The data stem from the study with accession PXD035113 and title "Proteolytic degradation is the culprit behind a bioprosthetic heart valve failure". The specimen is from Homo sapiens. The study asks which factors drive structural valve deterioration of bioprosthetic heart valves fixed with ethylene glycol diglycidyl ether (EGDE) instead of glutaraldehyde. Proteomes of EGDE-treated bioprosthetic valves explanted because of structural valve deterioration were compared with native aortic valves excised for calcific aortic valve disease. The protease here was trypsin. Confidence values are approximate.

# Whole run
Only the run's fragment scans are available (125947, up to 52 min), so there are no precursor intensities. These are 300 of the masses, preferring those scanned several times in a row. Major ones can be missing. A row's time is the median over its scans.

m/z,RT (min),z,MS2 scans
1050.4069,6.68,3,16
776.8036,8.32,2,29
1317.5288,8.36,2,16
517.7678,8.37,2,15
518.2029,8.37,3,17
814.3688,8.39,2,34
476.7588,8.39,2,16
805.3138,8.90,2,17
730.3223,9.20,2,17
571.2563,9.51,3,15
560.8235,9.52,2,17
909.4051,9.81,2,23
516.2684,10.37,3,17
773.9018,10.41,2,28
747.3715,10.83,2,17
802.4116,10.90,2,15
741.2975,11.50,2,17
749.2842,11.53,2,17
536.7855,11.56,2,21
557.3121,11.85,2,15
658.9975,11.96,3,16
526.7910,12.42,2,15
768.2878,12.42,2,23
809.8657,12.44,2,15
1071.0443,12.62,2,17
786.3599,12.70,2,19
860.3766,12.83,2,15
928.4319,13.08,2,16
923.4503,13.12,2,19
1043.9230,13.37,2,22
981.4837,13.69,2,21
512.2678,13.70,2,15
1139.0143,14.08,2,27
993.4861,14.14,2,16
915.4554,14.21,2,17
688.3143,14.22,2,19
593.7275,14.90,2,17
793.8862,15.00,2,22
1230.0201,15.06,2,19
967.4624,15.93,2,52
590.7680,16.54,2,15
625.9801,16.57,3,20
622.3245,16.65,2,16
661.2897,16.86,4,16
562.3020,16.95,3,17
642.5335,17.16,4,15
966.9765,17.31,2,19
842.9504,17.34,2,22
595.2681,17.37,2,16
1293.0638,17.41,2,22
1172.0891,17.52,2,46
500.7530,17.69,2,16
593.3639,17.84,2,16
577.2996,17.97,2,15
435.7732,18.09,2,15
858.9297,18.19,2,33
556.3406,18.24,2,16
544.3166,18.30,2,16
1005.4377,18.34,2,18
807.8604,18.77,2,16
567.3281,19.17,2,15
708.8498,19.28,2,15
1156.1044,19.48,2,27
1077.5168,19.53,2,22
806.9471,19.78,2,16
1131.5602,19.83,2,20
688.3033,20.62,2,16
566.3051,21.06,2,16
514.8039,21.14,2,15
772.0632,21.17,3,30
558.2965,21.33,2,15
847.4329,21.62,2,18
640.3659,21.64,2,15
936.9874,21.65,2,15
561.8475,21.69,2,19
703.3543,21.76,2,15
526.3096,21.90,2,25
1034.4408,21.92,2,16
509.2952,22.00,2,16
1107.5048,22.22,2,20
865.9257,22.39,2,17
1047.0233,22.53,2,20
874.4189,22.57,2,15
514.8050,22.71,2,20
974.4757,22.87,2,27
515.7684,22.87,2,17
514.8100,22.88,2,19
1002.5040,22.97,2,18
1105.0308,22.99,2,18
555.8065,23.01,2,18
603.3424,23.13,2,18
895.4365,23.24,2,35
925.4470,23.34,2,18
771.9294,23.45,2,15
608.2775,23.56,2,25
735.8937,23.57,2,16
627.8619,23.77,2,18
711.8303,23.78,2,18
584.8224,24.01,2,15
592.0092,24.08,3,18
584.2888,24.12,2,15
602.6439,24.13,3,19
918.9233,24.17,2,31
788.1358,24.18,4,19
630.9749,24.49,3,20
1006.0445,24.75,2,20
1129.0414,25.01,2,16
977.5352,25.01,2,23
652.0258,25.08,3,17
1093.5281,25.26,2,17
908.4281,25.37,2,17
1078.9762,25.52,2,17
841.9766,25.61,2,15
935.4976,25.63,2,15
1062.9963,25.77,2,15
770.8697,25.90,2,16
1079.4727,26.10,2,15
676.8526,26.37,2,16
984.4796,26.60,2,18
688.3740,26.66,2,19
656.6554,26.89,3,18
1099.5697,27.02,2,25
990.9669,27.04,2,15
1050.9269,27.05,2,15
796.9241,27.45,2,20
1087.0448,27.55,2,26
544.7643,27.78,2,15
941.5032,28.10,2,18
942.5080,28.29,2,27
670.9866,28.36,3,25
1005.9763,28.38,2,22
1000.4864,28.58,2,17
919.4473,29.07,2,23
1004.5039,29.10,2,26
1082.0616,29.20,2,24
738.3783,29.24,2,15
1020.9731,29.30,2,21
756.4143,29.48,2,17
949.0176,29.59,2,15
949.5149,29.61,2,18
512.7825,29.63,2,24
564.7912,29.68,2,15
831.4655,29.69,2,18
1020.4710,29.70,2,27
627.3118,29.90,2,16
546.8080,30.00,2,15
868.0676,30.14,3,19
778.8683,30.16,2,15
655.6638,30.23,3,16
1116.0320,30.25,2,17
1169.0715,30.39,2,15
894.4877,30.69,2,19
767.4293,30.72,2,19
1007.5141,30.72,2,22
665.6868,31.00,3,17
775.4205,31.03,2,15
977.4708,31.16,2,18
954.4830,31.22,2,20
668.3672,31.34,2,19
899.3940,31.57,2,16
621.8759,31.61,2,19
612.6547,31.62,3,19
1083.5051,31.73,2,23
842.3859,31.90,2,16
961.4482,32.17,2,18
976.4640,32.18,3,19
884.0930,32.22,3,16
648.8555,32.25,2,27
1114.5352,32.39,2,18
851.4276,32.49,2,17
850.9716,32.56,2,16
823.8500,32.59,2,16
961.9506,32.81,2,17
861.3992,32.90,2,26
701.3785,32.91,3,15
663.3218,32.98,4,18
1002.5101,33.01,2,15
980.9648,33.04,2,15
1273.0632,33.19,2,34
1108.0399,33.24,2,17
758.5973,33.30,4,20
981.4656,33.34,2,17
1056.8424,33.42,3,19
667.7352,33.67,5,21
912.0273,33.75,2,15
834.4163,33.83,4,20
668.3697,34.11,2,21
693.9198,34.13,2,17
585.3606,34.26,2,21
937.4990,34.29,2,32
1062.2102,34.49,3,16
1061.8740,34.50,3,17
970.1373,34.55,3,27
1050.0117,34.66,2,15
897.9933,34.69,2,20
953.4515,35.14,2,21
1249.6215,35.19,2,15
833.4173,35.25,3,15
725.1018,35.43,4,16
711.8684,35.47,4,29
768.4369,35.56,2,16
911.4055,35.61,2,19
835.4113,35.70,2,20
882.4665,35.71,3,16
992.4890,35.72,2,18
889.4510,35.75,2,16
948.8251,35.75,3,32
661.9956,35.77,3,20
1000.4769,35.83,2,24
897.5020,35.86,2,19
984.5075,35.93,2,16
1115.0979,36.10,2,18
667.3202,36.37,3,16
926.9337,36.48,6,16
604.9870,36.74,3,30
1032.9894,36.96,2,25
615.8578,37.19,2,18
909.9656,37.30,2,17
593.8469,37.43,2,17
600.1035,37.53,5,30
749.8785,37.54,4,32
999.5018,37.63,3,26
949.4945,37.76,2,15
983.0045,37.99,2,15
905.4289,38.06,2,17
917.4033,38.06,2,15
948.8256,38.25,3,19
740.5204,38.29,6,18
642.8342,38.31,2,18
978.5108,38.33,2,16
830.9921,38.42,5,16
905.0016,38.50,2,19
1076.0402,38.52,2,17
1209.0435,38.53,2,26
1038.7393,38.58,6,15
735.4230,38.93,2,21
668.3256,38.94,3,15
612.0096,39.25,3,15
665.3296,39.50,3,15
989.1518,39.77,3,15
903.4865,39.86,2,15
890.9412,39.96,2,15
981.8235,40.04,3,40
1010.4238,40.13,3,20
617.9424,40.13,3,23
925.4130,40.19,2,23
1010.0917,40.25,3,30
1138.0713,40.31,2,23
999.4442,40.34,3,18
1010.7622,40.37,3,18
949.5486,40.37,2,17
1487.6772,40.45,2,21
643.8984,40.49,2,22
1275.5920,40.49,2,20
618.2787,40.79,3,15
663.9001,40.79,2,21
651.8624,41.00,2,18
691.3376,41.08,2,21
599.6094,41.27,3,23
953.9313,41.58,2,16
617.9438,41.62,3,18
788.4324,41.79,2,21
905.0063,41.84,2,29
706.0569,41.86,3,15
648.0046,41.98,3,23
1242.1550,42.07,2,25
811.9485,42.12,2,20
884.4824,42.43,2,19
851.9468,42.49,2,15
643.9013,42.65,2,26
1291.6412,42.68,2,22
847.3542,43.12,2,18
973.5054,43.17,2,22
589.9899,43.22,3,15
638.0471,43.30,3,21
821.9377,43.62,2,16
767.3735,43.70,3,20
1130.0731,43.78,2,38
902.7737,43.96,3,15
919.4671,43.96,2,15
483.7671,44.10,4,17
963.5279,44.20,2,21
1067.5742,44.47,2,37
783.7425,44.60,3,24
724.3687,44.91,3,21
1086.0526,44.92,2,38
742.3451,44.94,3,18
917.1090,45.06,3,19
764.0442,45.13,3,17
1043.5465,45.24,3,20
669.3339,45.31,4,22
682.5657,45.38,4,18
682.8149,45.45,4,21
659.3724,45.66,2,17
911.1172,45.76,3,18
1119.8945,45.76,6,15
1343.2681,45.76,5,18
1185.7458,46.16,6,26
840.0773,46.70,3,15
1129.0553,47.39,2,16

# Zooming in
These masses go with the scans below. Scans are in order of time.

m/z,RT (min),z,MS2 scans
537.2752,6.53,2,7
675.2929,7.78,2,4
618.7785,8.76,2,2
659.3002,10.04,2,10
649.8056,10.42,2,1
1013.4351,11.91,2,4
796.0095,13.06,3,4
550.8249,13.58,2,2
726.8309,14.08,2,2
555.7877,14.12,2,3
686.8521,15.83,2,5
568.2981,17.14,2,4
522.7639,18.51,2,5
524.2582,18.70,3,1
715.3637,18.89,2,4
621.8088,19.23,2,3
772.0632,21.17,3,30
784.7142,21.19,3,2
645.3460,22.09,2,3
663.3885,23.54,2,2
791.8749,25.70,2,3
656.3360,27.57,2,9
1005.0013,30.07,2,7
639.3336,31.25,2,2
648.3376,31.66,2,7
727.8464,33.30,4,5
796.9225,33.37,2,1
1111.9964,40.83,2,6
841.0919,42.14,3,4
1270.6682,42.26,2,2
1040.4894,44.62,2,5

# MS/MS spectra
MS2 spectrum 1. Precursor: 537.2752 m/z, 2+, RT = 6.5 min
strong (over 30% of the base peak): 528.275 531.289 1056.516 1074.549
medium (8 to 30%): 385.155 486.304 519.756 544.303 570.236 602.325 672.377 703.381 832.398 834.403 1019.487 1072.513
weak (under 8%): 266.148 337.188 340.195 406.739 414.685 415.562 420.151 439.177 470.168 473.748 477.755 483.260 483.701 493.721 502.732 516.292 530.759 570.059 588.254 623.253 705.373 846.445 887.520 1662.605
Peak annotations: 486.304 = y_4, 672.377 = y_6, 832.398 = y_7, 588.254 = b_5, 385.155 = b_3-NH3, 570.236 = b_5-H2O, 528.275 = precursor-H2O^2, 340.195 = int(PNK)
Putative peptide: QIC(+57.02)ADPNKK (fairly high)

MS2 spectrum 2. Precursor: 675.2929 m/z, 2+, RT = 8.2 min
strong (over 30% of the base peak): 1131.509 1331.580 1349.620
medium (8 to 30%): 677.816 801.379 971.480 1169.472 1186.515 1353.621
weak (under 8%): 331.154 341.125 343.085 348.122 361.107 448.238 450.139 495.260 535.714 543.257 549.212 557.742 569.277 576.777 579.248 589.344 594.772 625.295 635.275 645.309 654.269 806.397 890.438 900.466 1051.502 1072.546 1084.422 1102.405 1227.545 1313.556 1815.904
Peak annotations: 448.238 = y_4, 801.379 = y_7, 971.480 = y_9, 1131.509 = y_10, 450.139 = b_3, 549.212 = b_4, 1102.405 = b_9, 557.742 = y_10-NH3^2, 1084.422 = b_9-H2O
Putative peptide: W(+31.99)C(+57.02)AVSEHEATK (fairly high)

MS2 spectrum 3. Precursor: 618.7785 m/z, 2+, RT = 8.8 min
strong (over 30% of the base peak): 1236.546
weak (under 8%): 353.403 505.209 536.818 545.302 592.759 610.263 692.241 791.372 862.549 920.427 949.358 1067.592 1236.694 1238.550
Peak annotations: 545.302 = y_4, 791.372 = y_6, 920.427 = y_7, 692.241 = b_5, 949.358 = b_7, 610.263 = precursor-NH3^2, 1236.546 = precursor
Putative peptide: C(+57.02)REMDEQIR (fairly high)

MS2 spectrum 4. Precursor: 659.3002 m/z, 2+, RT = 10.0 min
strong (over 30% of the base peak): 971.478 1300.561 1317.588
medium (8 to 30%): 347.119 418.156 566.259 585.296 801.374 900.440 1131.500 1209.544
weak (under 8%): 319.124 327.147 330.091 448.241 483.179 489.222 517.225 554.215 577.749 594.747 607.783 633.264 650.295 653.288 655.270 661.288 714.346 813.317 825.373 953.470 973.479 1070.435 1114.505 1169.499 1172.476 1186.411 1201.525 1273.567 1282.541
Relative to scan 2, this peptide measures about 31.99 Da lighter. Shared peaks include scan 2's y_4, y_7, y_9 and y_10. Moved by the same mass: scan 2's b_3 to 418.156, b_4 to 517.225, b_9 to 1070.435.
Peak annotations: 448.241 = y_4, 585.296 = y_5, 714.346 = y_6, 801.374 = y_7, 900.440 = y_8, 971.478 = y_9, 1131.500 = y_10, 566.259 = y_10^2, 347.119 = b_2, 418.156 = b_3, 517.225 = b_4, 1070.435 = b_9, 953.470 = y_9-H2O, 1114.505 = y_10-NH3, 319.124 = a_2, 650.295 = precursor-H2O^2, 1317.588 = precursor
Putative peptide: WC(+57.02)AVSEHEATK (high)

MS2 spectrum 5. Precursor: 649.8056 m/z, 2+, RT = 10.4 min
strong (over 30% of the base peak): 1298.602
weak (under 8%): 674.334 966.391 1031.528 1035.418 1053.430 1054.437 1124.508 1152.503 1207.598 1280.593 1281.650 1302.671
Peak annotations: 966.391 = b_7, 1053.430 = b_8, 1152.503 = b_9, 1035.418 = b_8-H2O, 1124.508 = a_9, 1298.602 = precursor, 1054.437 = b_8 iso1
Putative peptide: YC(+57.02)RDEIESVK (fairly high)

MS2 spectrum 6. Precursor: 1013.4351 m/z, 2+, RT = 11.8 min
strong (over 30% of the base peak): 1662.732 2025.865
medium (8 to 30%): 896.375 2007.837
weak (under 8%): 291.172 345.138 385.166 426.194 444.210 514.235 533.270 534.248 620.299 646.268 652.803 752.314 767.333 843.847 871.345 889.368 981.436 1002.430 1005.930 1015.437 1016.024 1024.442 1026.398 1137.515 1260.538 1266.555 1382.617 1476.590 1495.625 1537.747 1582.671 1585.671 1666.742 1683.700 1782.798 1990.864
Peak annotations: 291.172 = y_3, 533.270 = y_5, 620.299 = y_6, 767.333 = y_7, 896.375 = y_8, 1024.442 = y_9, 1137.515 = y_10, 1266.555 = y_11, 1495.625 = y_13, 1582.671 = y_14, 1782.798 = y_16, 345.138 = b_3, 444.210 = b_4, 646.268 = b_6, 889.368 = b_8, 1002.430 = b_9, 426.194 = b_4-H2O, 871.345 = b_8-H2O, 1476.590 = b_13-NH3, 981.436 = precursor-CH4SO^2, 2025.865 = precursor
Putative peptide: DQTVSDNELQEM(+15.99)SNQGSK (high)

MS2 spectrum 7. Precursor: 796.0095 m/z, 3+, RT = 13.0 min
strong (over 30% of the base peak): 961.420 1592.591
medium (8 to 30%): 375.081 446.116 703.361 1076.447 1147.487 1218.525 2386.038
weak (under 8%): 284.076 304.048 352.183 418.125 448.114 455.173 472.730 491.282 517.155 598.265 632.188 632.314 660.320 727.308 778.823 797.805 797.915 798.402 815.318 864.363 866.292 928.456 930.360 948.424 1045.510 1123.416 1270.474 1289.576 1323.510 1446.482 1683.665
Peak annotations: 491.282 = y_4, 703.361 = y_6, 352.183 = y_6^2, 1045.510 = y_9, 632.314 = y_11^2, 1123.416 = b_12, 1270.474 = b_13, 1683.665 = b_17, 1323.510 = b_14-H2O
Putative peptide: GMDSC(+57.02)KGDSGGAFAVQDPN(+0.98)DKTK (low)

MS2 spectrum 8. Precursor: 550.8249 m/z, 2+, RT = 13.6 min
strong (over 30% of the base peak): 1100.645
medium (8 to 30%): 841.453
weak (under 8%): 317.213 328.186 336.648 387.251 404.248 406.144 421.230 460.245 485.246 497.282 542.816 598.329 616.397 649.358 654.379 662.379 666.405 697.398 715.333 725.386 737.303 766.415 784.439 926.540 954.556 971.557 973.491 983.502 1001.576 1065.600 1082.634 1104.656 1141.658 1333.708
Peak annotations: 317.213 = y_3, 404.248 = y_4, 616.397 = y_6, 1001.576 = y_9, 485.246 = b_4, 598.329 = b_5, 697.398 = b_6, 784.439 = b_7, 841.453 = b_8, 421.230 = b_8^2, 766.415 = b_7-H2O, 1100.645 = precursor
Putative peptide: VNRDIVSGLK (high)

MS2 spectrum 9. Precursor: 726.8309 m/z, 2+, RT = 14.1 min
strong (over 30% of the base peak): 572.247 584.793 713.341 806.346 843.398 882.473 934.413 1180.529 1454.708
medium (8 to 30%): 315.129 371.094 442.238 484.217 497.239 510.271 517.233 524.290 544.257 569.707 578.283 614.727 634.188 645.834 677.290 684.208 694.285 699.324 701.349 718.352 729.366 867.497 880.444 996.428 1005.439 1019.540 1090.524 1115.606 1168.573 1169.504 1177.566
Peak annotations: 806.346 = y_6, 934.413 = y_8, 1005.439 = y_9, 729.366 = b_8-NH3
Putative peptide: LGNYAGAVQDC(+57.02)ER (fairly high)

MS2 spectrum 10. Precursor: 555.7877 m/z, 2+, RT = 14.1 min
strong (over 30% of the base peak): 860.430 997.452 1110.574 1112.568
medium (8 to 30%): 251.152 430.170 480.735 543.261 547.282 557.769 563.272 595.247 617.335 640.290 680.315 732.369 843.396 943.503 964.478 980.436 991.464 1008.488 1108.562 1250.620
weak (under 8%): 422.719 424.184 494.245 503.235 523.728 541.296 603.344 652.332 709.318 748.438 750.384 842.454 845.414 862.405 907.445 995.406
Peak annotations: 617.335 = y_5, 732.369 = y_6, 860.430 = y_7, 251.152 = b_2, 494.245 = b_4, 680.315 = b_5, 907.445 = b_7, 964.478 = b_8, 843.396 = y_7-NH3, 547.282 = precursor-NH3^2, 1110.574 = precursor, 543.261 = int(QDWL)
Putative peptide: LHQDWLNGK (high)

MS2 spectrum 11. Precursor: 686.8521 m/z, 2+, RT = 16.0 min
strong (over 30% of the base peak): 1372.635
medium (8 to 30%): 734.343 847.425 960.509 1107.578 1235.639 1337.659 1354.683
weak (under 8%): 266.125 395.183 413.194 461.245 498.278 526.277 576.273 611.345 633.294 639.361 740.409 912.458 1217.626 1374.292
Peak annotations: 461.245 = y_4, 576.273 = y_5, 633.294 = y_6, 734.343 = y_7, 847.425 = y_8, 960.509 = y_9, 1107.578 = y_10, 1235.639 = y_11, 266.125 = b_2, 413.194 = b_3, 526.277 = b_4, 639.361 = b_5, 740.409 = b_6, 912.458 = b_8, 1217.626 = y_11-H2O, 395.183 = b_3-H2O
Putative peptide: HQFLLTGDTQGR (high)

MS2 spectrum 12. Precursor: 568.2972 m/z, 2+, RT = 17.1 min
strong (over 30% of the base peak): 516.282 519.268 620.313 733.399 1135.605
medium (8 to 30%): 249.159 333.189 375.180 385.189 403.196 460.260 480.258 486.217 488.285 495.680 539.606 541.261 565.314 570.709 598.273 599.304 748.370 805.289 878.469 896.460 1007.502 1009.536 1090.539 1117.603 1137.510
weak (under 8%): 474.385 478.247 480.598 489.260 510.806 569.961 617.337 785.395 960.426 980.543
Peak annotations: 333.189 = y_3, 519.268 = y_4, 620.313 = y_5, 733.399 = y_6, 896.460 = y_7, 403.196 = b_3, 516.282 = b_4, 617.337 = b_5, 385.189 = b_3-H2O, 785.395 = b_6-H2O, 488.285 = a_4
Putative peptide: (-18.01)-EKYLTWASR (medium)

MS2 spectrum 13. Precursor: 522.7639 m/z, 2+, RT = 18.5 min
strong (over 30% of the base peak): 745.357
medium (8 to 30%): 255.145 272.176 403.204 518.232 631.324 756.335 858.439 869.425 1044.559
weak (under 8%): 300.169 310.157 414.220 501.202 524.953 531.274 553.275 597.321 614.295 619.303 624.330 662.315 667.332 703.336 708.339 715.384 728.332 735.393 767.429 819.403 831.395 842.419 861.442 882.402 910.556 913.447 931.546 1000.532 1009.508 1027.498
Peak annotations: 403.204 = y_3, 518.232 = y_4, 631.324 = y_5, 745.357 = y_6, 858.439 = y_7, 300.169 = b_2, 414.220 = b_3, 501.202 = y_4-NH3, 614.295 = y_5-NH3, 728.332 = y_6-NH3, 272.176 = a_2
Putative peptide: WINLDNNR (high)

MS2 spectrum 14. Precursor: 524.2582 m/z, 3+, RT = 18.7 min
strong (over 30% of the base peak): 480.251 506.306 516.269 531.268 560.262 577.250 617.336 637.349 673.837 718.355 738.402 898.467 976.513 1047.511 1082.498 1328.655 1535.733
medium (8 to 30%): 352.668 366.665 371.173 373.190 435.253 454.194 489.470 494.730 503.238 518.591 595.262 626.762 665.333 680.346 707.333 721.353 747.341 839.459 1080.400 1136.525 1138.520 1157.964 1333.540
Peak annotations: 506.306 = y_4, 637.349 = y_5, 738.402 = y_6, 839.459 = y_7, 976.513 = y_8, 1136.525 = y_9, 673.837 = y_11^2, 595.262 = b_5, 366.665 = b_6^2, 480.251 = y_8-NH3^2, 560.262 = y_9-NH3^2, 1328.655 = y_11-H2O, 665.333 = y_11-NH3^2, 577.250 = b_5-H2O, 518.591 = precursor-NH3^3, 371.173 = int(PIC(+57.02))
Putative peptide: HSPIC(+57.02)HTTMAFLR (high)

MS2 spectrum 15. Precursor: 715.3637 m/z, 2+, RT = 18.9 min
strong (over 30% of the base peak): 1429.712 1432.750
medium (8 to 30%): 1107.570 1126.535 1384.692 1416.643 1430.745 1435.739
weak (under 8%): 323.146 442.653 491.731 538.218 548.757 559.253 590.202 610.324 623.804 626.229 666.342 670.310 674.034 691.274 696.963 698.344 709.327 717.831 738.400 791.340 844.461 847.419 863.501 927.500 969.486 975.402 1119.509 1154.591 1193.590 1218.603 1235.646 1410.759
Peak annotations: 847.419 = y_8, 1107.570 = y_10, 1235.646 = y_11, 323.146 = b_2, 969.486 = b_8, 559.253 = y_5-NH3, 1218.603 = y_11-NH3, 1429.712 = precursor
Putative peptide: (+57.02)-HQFLLTGDTQGR (very low); or H(+57.02)QFLLTGDTQGR (very low)
These differ only in where the modification sits.

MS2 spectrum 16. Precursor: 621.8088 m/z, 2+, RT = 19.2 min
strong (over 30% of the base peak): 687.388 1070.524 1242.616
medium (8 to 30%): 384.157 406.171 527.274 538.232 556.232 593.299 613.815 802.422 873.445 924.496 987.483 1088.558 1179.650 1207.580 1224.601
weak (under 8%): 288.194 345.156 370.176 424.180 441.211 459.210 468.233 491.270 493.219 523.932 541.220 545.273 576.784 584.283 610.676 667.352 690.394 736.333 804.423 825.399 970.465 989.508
Peak annotations: 491.270 = y_4, 687.388 = y_6, 802.422 = y_7, 873.445 = y_8, 987.483 = y_9, 1088.558 = y_10, 593.299 = y_11^2, 370.176 = b_4, 441.211 = b_5, 556.232 = b_6, 970.465 = y_9-NH3, 1070.524 = y_10-H2O, 424.180 = b_5-NH3, 538.232 = b_6-H2O, 1242.616 = precursor
Putative peptide: GPTNADPVC(+57.02)LAK (high)

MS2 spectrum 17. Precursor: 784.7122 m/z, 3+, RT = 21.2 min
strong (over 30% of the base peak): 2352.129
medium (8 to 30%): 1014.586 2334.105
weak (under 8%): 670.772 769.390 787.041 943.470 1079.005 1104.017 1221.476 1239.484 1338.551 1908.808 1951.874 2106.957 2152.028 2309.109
Peak annotations: 1014.586 = y_10, 2152.028 = y_21, 1239.484 = b_12, 1338.551 = b_13, 1908.808 = b_19, 2106.957 = b_21, 1221.476 = b_12-H2O, 2352.129 = precursor
Putative peptide: VTTVASHTSDSDVPSGVTEVVVK with a calcium ion in place of two protons (+37.947 Da) (unlocalised) (low)

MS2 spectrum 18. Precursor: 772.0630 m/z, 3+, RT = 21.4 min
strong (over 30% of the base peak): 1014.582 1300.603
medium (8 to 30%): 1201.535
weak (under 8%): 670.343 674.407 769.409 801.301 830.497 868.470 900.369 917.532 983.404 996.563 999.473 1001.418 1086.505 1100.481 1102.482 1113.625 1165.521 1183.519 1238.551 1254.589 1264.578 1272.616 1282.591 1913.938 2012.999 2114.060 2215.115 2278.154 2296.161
Peak annotations: 674.407 = y_6, 830.497 = y_8, 917.532 = y_9, 1014.582 = y_10, 1913.938 = y_19, 2012.999 = y_20, 2114.060 = y_21, 2215.115 = y_22, 999.473 = b_10, 1086.505 = b_11, 1201.535 = b_12, 1300.603 = b_13, 996.563 = y_10-H2O, 1183.519 = b_12-H2O, 1282.591 = b_13-H2O
Putative peptide: VTTVASHTSDSDVPSGVTEVVVK (high)

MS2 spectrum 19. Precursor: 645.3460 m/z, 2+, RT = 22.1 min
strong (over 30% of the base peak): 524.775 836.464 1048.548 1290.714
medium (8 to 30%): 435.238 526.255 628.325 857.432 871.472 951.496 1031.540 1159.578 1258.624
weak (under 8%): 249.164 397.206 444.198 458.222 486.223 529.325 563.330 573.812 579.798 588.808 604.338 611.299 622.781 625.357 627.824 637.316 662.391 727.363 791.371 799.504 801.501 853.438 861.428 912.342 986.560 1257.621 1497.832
Peak annotations: 435.238 = y_3, 563.330 = y_4, 662.391 = y_5, 836.464 = y_7, 951.496 = y_8, 1048.548 = y_9, 524.775 = y_9^2, 588.808 = y_10^2, 727.363 = b_7, 1159.578 = y_10-NH3, 579.798 = y_10-H2O^2, 486.223 = int(PDSSV)
Putative peptide: IQPDSSVKPYR (high)

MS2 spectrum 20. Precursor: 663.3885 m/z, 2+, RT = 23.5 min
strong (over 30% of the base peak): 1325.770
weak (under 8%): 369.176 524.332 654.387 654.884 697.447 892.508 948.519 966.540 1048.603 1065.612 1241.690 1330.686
Peak annotations: 697.447 = y_6, 966.540 = y_9, 1065.612 = y_10, 524.332 = y_4-NH3, 892.508 = y_8-NH3, 948.519 = y_9-H2O, 1048.603 = y_10-NH3, 654.387 = precursor-H2O^2, 654.884 = precursor-NH3^2, 1325.770 = precursor
Putative peptide: FLVGPDGVPLRR (fairly high)

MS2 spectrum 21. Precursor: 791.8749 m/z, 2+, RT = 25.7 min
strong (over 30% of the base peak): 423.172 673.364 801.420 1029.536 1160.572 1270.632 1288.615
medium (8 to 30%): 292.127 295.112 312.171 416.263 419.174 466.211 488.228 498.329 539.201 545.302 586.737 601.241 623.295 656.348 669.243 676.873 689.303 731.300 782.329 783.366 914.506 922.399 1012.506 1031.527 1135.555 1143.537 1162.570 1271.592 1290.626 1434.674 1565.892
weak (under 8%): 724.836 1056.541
Peak annotations: 416.263 = y_3, 545.302 = y_4, 673.364 = y_5, 801.420 = y_6, 914.506 = y_7, 1029.536 = y_8, 1160.572 = y_9, 1288.615 = y_10, 295.112 = b_2, 423.172 = b_3, 669.243 = b_5, 782.329 = b_6, 656.348 = y_5-NH3, 1012.506 = y_8-NH3, 1143.537 = y_9-NH3, 1270.632 = y_10-H2O, 1271.592 = y_10-NH3, 1434.674 = y_11-NH3, 783.366 = precursor-NH3^2
Putative peptide: MYQMDIQQELQR (high)

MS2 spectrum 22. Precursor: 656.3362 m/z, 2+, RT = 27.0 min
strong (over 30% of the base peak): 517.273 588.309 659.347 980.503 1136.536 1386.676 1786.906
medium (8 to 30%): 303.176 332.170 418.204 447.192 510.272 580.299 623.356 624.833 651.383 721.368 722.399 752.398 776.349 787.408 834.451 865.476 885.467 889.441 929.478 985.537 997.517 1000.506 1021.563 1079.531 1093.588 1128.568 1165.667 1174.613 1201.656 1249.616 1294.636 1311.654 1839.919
Peak annotations: 510.272 = y_4, 623.356 = y_5, 752.398 = y_6, 865.476 = y_7, 980.503 = y_8, 1093.588 = y_9, 332.170 = b_3, 447.192 = b_4, 303.176 = y_5-H2O^2
Putative peptide: M(+15.99)ALDIEIATYR (high)

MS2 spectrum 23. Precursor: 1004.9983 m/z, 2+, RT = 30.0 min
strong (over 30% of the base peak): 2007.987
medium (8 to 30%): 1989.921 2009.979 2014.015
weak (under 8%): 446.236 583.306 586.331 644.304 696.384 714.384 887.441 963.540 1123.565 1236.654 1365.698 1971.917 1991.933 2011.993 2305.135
Peak annotations: 446.236 = y_4, 583.306 = y_5, 696.384 = y_6, 963.540 = y_9, 1123.565 = y_10, 1236.654 = y_11, 1365.698 = y_12, 644.304 = b_7
Putative peptide: LGDVGMAELC(+57.02)PGLLHPSSR (fairly high)

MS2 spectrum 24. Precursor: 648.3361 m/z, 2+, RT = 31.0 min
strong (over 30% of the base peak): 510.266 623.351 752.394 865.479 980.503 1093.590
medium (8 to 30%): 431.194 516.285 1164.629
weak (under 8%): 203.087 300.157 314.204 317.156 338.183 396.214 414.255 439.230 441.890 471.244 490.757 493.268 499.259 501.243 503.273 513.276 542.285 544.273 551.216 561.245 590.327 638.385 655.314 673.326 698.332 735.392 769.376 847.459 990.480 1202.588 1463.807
Against scan 22, the neutral mass is about 16.00 Da lighter. The peaks in common include that scan's y_4, y_5, y_6, y_7, y_8 and y_9. Shifted by that mass: scan 22's b_4 to 431.194.
Peak annotations: 338.183 = y_2, 439.230 = y_3, 510.266 = y_4, 623.351 = y_5, 752.394 = y_6, 865.479 = y_7, 980.503 = y_8, 490.757 = y_8^2, 1093.590 = y_9, 1164.629 = y_10, 203.087 = b_2, 431.194 = b_4, 673.326 = b_6, 847.459 = y_7-H2O, 655.314 = b_6-H2O, 300.157 = int(ALD), 471.244 = int(LDIE)
Putative peptide: MALDIEIATYR (high)

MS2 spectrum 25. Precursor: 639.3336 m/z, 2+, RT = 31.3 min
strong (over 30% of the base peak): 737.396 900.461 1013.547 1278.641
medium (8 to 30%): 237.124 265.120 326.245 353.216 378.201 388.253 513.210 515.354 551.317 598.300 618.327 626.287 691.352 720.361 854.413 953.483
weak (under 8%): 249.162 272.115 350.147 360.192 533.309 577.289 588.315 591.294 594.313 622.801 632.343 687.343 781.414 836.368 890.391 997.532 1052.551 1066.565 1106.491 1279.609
Peak annotations: 388.253 = y_3, 551.317 = y_4, 737.396 = y_5, 900.461 = y_6, 1013.547 = y_7, 265.120 = b_2, 378.201 = b_3, 890.391 = b_6, 533.309 = y_4-H2O, 720.361 = y_5-NH3, 360.192 = b_3-H2O, 237.124 = a_2, 350.147 = int(YW), 513.210 = int(YWY), 591.294 = int(WYLQ)
Putative peptide: TYLYWYLQK (high)

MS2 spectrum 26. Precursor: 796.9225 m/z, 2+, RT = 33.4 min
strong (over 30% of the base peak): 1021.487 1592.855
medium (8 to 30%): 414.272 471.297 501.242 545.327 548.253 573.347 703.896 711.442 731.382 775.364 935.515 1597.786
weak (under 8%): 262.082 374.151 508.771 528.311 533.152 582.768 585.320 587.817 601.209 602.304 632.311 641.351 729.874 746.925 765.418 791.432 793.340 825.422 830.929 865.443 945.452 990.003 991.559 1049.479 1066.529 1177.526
Peak annotations: 414.272 = y_4, 991.559 = y_9, 703.896 = y_12^2, 501.242 = b_3, 602.304 = b_4, 1592.855 = precursor
Putative peptide: WK(+57.02)ETLFSVMPGLK (very low); or (+57.02)-WKETLFSVMPGLK (very low); or WKE(+57.02)TLFSVMPGLK (very low)
These differ only in where the modification sits.

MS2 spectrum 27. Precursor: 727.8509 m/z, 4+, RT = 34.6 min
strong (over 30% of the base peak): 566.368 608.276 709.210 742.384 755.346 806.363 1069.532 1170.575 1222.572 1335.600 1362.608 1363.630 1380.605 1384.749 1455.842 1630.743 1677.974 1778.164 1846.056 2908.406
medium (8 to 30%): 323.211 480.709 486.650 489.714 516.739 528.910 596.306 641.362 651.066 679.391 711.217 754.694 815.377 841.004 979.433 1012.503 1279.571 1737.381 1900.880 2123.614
Peak annotations: 566.368 = y_5, 1677.974 = y_16, 1846.056 = y_18, 709.210 = b_5, 2908.406 = precursor
Putative peptide: C(+57.02)C(+57.02)VEC(+57.02)PPC(+57.02)PAPPVAGPSVFLFPPKPK (low)

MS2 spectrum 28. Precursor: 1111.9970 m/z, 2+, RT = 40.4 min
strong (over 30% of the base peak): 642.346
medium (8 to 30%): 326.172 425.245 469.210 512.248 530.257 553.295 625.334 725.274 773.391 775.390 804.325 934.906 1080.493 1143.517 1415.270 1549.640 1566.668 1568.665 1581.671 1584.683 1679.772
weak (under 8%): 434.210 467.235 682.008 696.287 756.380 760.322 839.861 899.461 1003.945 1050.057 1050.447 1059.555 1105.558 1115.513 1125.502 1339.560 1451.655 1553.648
Peak annotations: 642.346 = y_6, 773.391 = y_7, 1080.493 = y_9, 530.257 = b_5, 804.325 = b_7, 1143.517 = b_10, 1581.671 = b_13, 625.334 = y_6-NH3, 512.248 = b_5-H2O, 1125.502 = b_10-H2O, 326.172 = int(PLD), 425.245 = int(PLDV)
Putative peptide: TNTNVNC(+57.02)PIEC(+57.02)FMPLDVQA (fairly high)

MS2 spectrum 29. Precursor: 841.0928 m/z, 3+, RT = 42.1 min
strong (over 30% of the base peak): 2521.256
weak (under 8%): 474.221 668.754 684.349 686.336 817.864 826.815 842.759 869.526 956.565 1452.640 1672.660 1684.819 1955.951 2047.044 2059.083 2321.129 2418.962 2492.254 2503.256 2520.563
Peak annotations: 869.526 = y_9, 956.565 = y_10, 2321.129 = y_24, 474.221 = b_5, 684.349 = b_7, 1452.640 = b_15, 2521.256 = precursor
Putative peptide: VTASDPLDTLGSEGALSPGGVASLLR + a potassium ion in place of a proton (+37.956 Da) (site open) (low)

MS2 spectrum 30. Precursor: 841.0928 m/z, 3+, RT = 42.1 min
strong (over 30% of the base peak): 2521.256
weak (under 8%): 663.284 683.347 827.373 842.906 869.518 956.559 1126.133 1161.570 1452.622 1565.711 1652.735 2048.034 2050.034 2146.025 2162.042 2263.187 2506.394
Peak annotations: 869.518 = y_9, 956.559 = y_10, 2048.034 = y_21, 1452.622 = b_15, 1565.711 = b_16, 1652.735 = b_17, 2146.025 = y_22-NH3, 2521.256 = precursor
Putative peptide: VTASDPLDTLGSEGALSPGGVASLLR, carrying a potassium ion in place of a proton (+37.956 Da) at an undetermined site (low)

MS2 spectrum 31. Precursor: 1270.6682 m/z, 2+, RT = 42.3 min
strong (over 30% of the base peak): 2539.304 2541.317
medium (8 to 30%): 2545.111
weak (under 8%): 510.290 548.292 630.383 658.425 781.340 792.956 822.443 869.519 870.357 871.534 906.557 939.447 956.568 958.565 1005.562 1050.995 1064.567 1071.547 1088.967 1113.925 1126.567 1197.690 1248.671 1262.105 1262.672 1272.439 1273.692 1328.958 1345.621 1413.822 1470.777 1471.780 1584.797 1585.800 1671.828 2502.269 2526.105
Peak annotations: 658.425 = y_6, 869.519 = y_9, 956.568 = y_10, 1197.690 = y_13, 1470.777 = y_16, 1005.562 = y_21^2, 1584.797 = b_16, 1671.828 = b_17, 939.447 = b_9-H2O, 1585.800 = b_16 iso1
Putative peptide: (+57.02)-VTASDPLDTLGSEGALSPGGVASLLR (very low)

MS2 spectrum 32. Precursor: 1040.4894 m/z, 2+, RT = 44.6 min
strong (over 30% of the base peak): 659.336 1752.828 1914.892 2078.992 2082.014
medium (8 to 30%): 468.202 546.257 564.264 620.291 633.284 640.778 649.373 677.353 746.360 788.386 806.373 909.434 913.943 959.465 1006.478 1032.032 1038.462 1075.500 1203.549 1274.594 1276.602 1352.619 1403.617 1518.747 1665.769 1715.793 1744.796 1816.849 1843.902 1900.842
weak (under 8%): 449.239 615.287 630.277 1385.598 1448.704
Peak annotations: 633.284 = y_5, 746.360 = y_6, 1203.549 = y_10, 1274.594 = y_11, 1403.617 = y_12, 449.239 = b_4, 564.264 = b_5, 677.353 = b_6, 1006.478 = b_9, 1744.796 = b_15, 1914.892 = b_17, 1385.598 = y_12-H2O, 546.257 = b_5-H2O, 659.336 = b_6-H2O, 788.386 = b_7-H2O, 468.202 = int(HC(+57.02)VA)
Putative peptide: SLFTDLEAENDVLHC(+57.02)VAF (high)

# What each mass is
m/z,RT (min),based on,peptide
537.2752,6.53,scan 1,QIC(+57.02)ADPNKK
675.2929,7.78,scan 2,W(+31.99)C(+57.02)AVSEHEATK
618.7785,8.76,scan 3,C(+57.02)REMDEQIR
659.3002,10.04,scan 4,WC(+57.02)AVSEHEATK
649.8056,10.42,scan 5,YC(+57.02)RDEIESVK
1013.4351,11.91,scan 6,DQTVSDNELQEM(+15.99)SNQGSK
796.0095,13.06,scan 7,GMDSC(+57.02)KGDSGGAFAVQDPN(+0.98)DKTK (uncertain)
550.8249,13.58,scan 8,VNRDIVSGLK
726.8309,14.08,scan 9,LGNYAGAVQDC(+57.02)ER
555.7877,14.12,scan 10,LHQDWLNGK
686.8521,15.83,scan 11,HQFLLTGDTQGR
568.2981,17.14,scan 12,(-18.01)-EKYLTWASR (uncertain)
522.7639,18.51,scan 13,WINLDNNR
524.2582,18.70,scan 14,HSPIC(+57.02)HTTMAFLR
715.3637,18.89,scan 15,(+57.02)-HQFLLTGDTQGR (only a guess)
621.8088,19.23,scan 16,GPTNADPVC(+57.02)LAK
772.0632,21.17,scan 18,VTTVASHTSDSDVPSGVTEVVVK
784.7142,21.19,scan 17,"VTTVASHTSDSDVPSGVTEVVVK plus a calcium ion in place of two protons (+37.947 Da), site not determined (only a guess)"
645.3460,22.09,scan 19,IQPDSSVKPYR
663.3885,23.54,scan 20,FLVGPDGVPLRR
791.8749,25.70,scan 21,MYQMDIQQELQR
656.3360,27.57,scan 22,M(+15.99)ALDIEIATYR
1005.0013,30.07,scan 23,LGDVGMAELC(+57.02)PGLLHPSSR
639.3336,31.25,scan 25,TYLYWYLQK
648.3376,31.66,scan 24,MALDIEIATYR
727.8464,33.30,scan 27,C(+57.02)C(+57.02)VEC(+57.02)PPC(+57.02)PAPPVAGPSVFLFPPKPK (uncertain)
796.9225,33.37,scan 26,WK(+57.02)ETLFSVMPGLK (only a guess)
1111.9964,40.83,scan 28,TNTNVNC(+57.02)PIEC(+57.02)FMPLDVQA
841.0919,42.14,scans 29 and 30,"VTASDPLDTLGSEGALSPGGVASLLR, carrying a potassium ion in place of a proton (+37.956 Da) at an undetermined site (only a guess)"
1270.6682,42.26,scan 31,(+57.02)-VTASDPLDTLGSEGALSPGGVASLLR (only a guess)
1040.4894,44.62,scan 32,SLFTDLEAENDVLHC(+57.02)VAF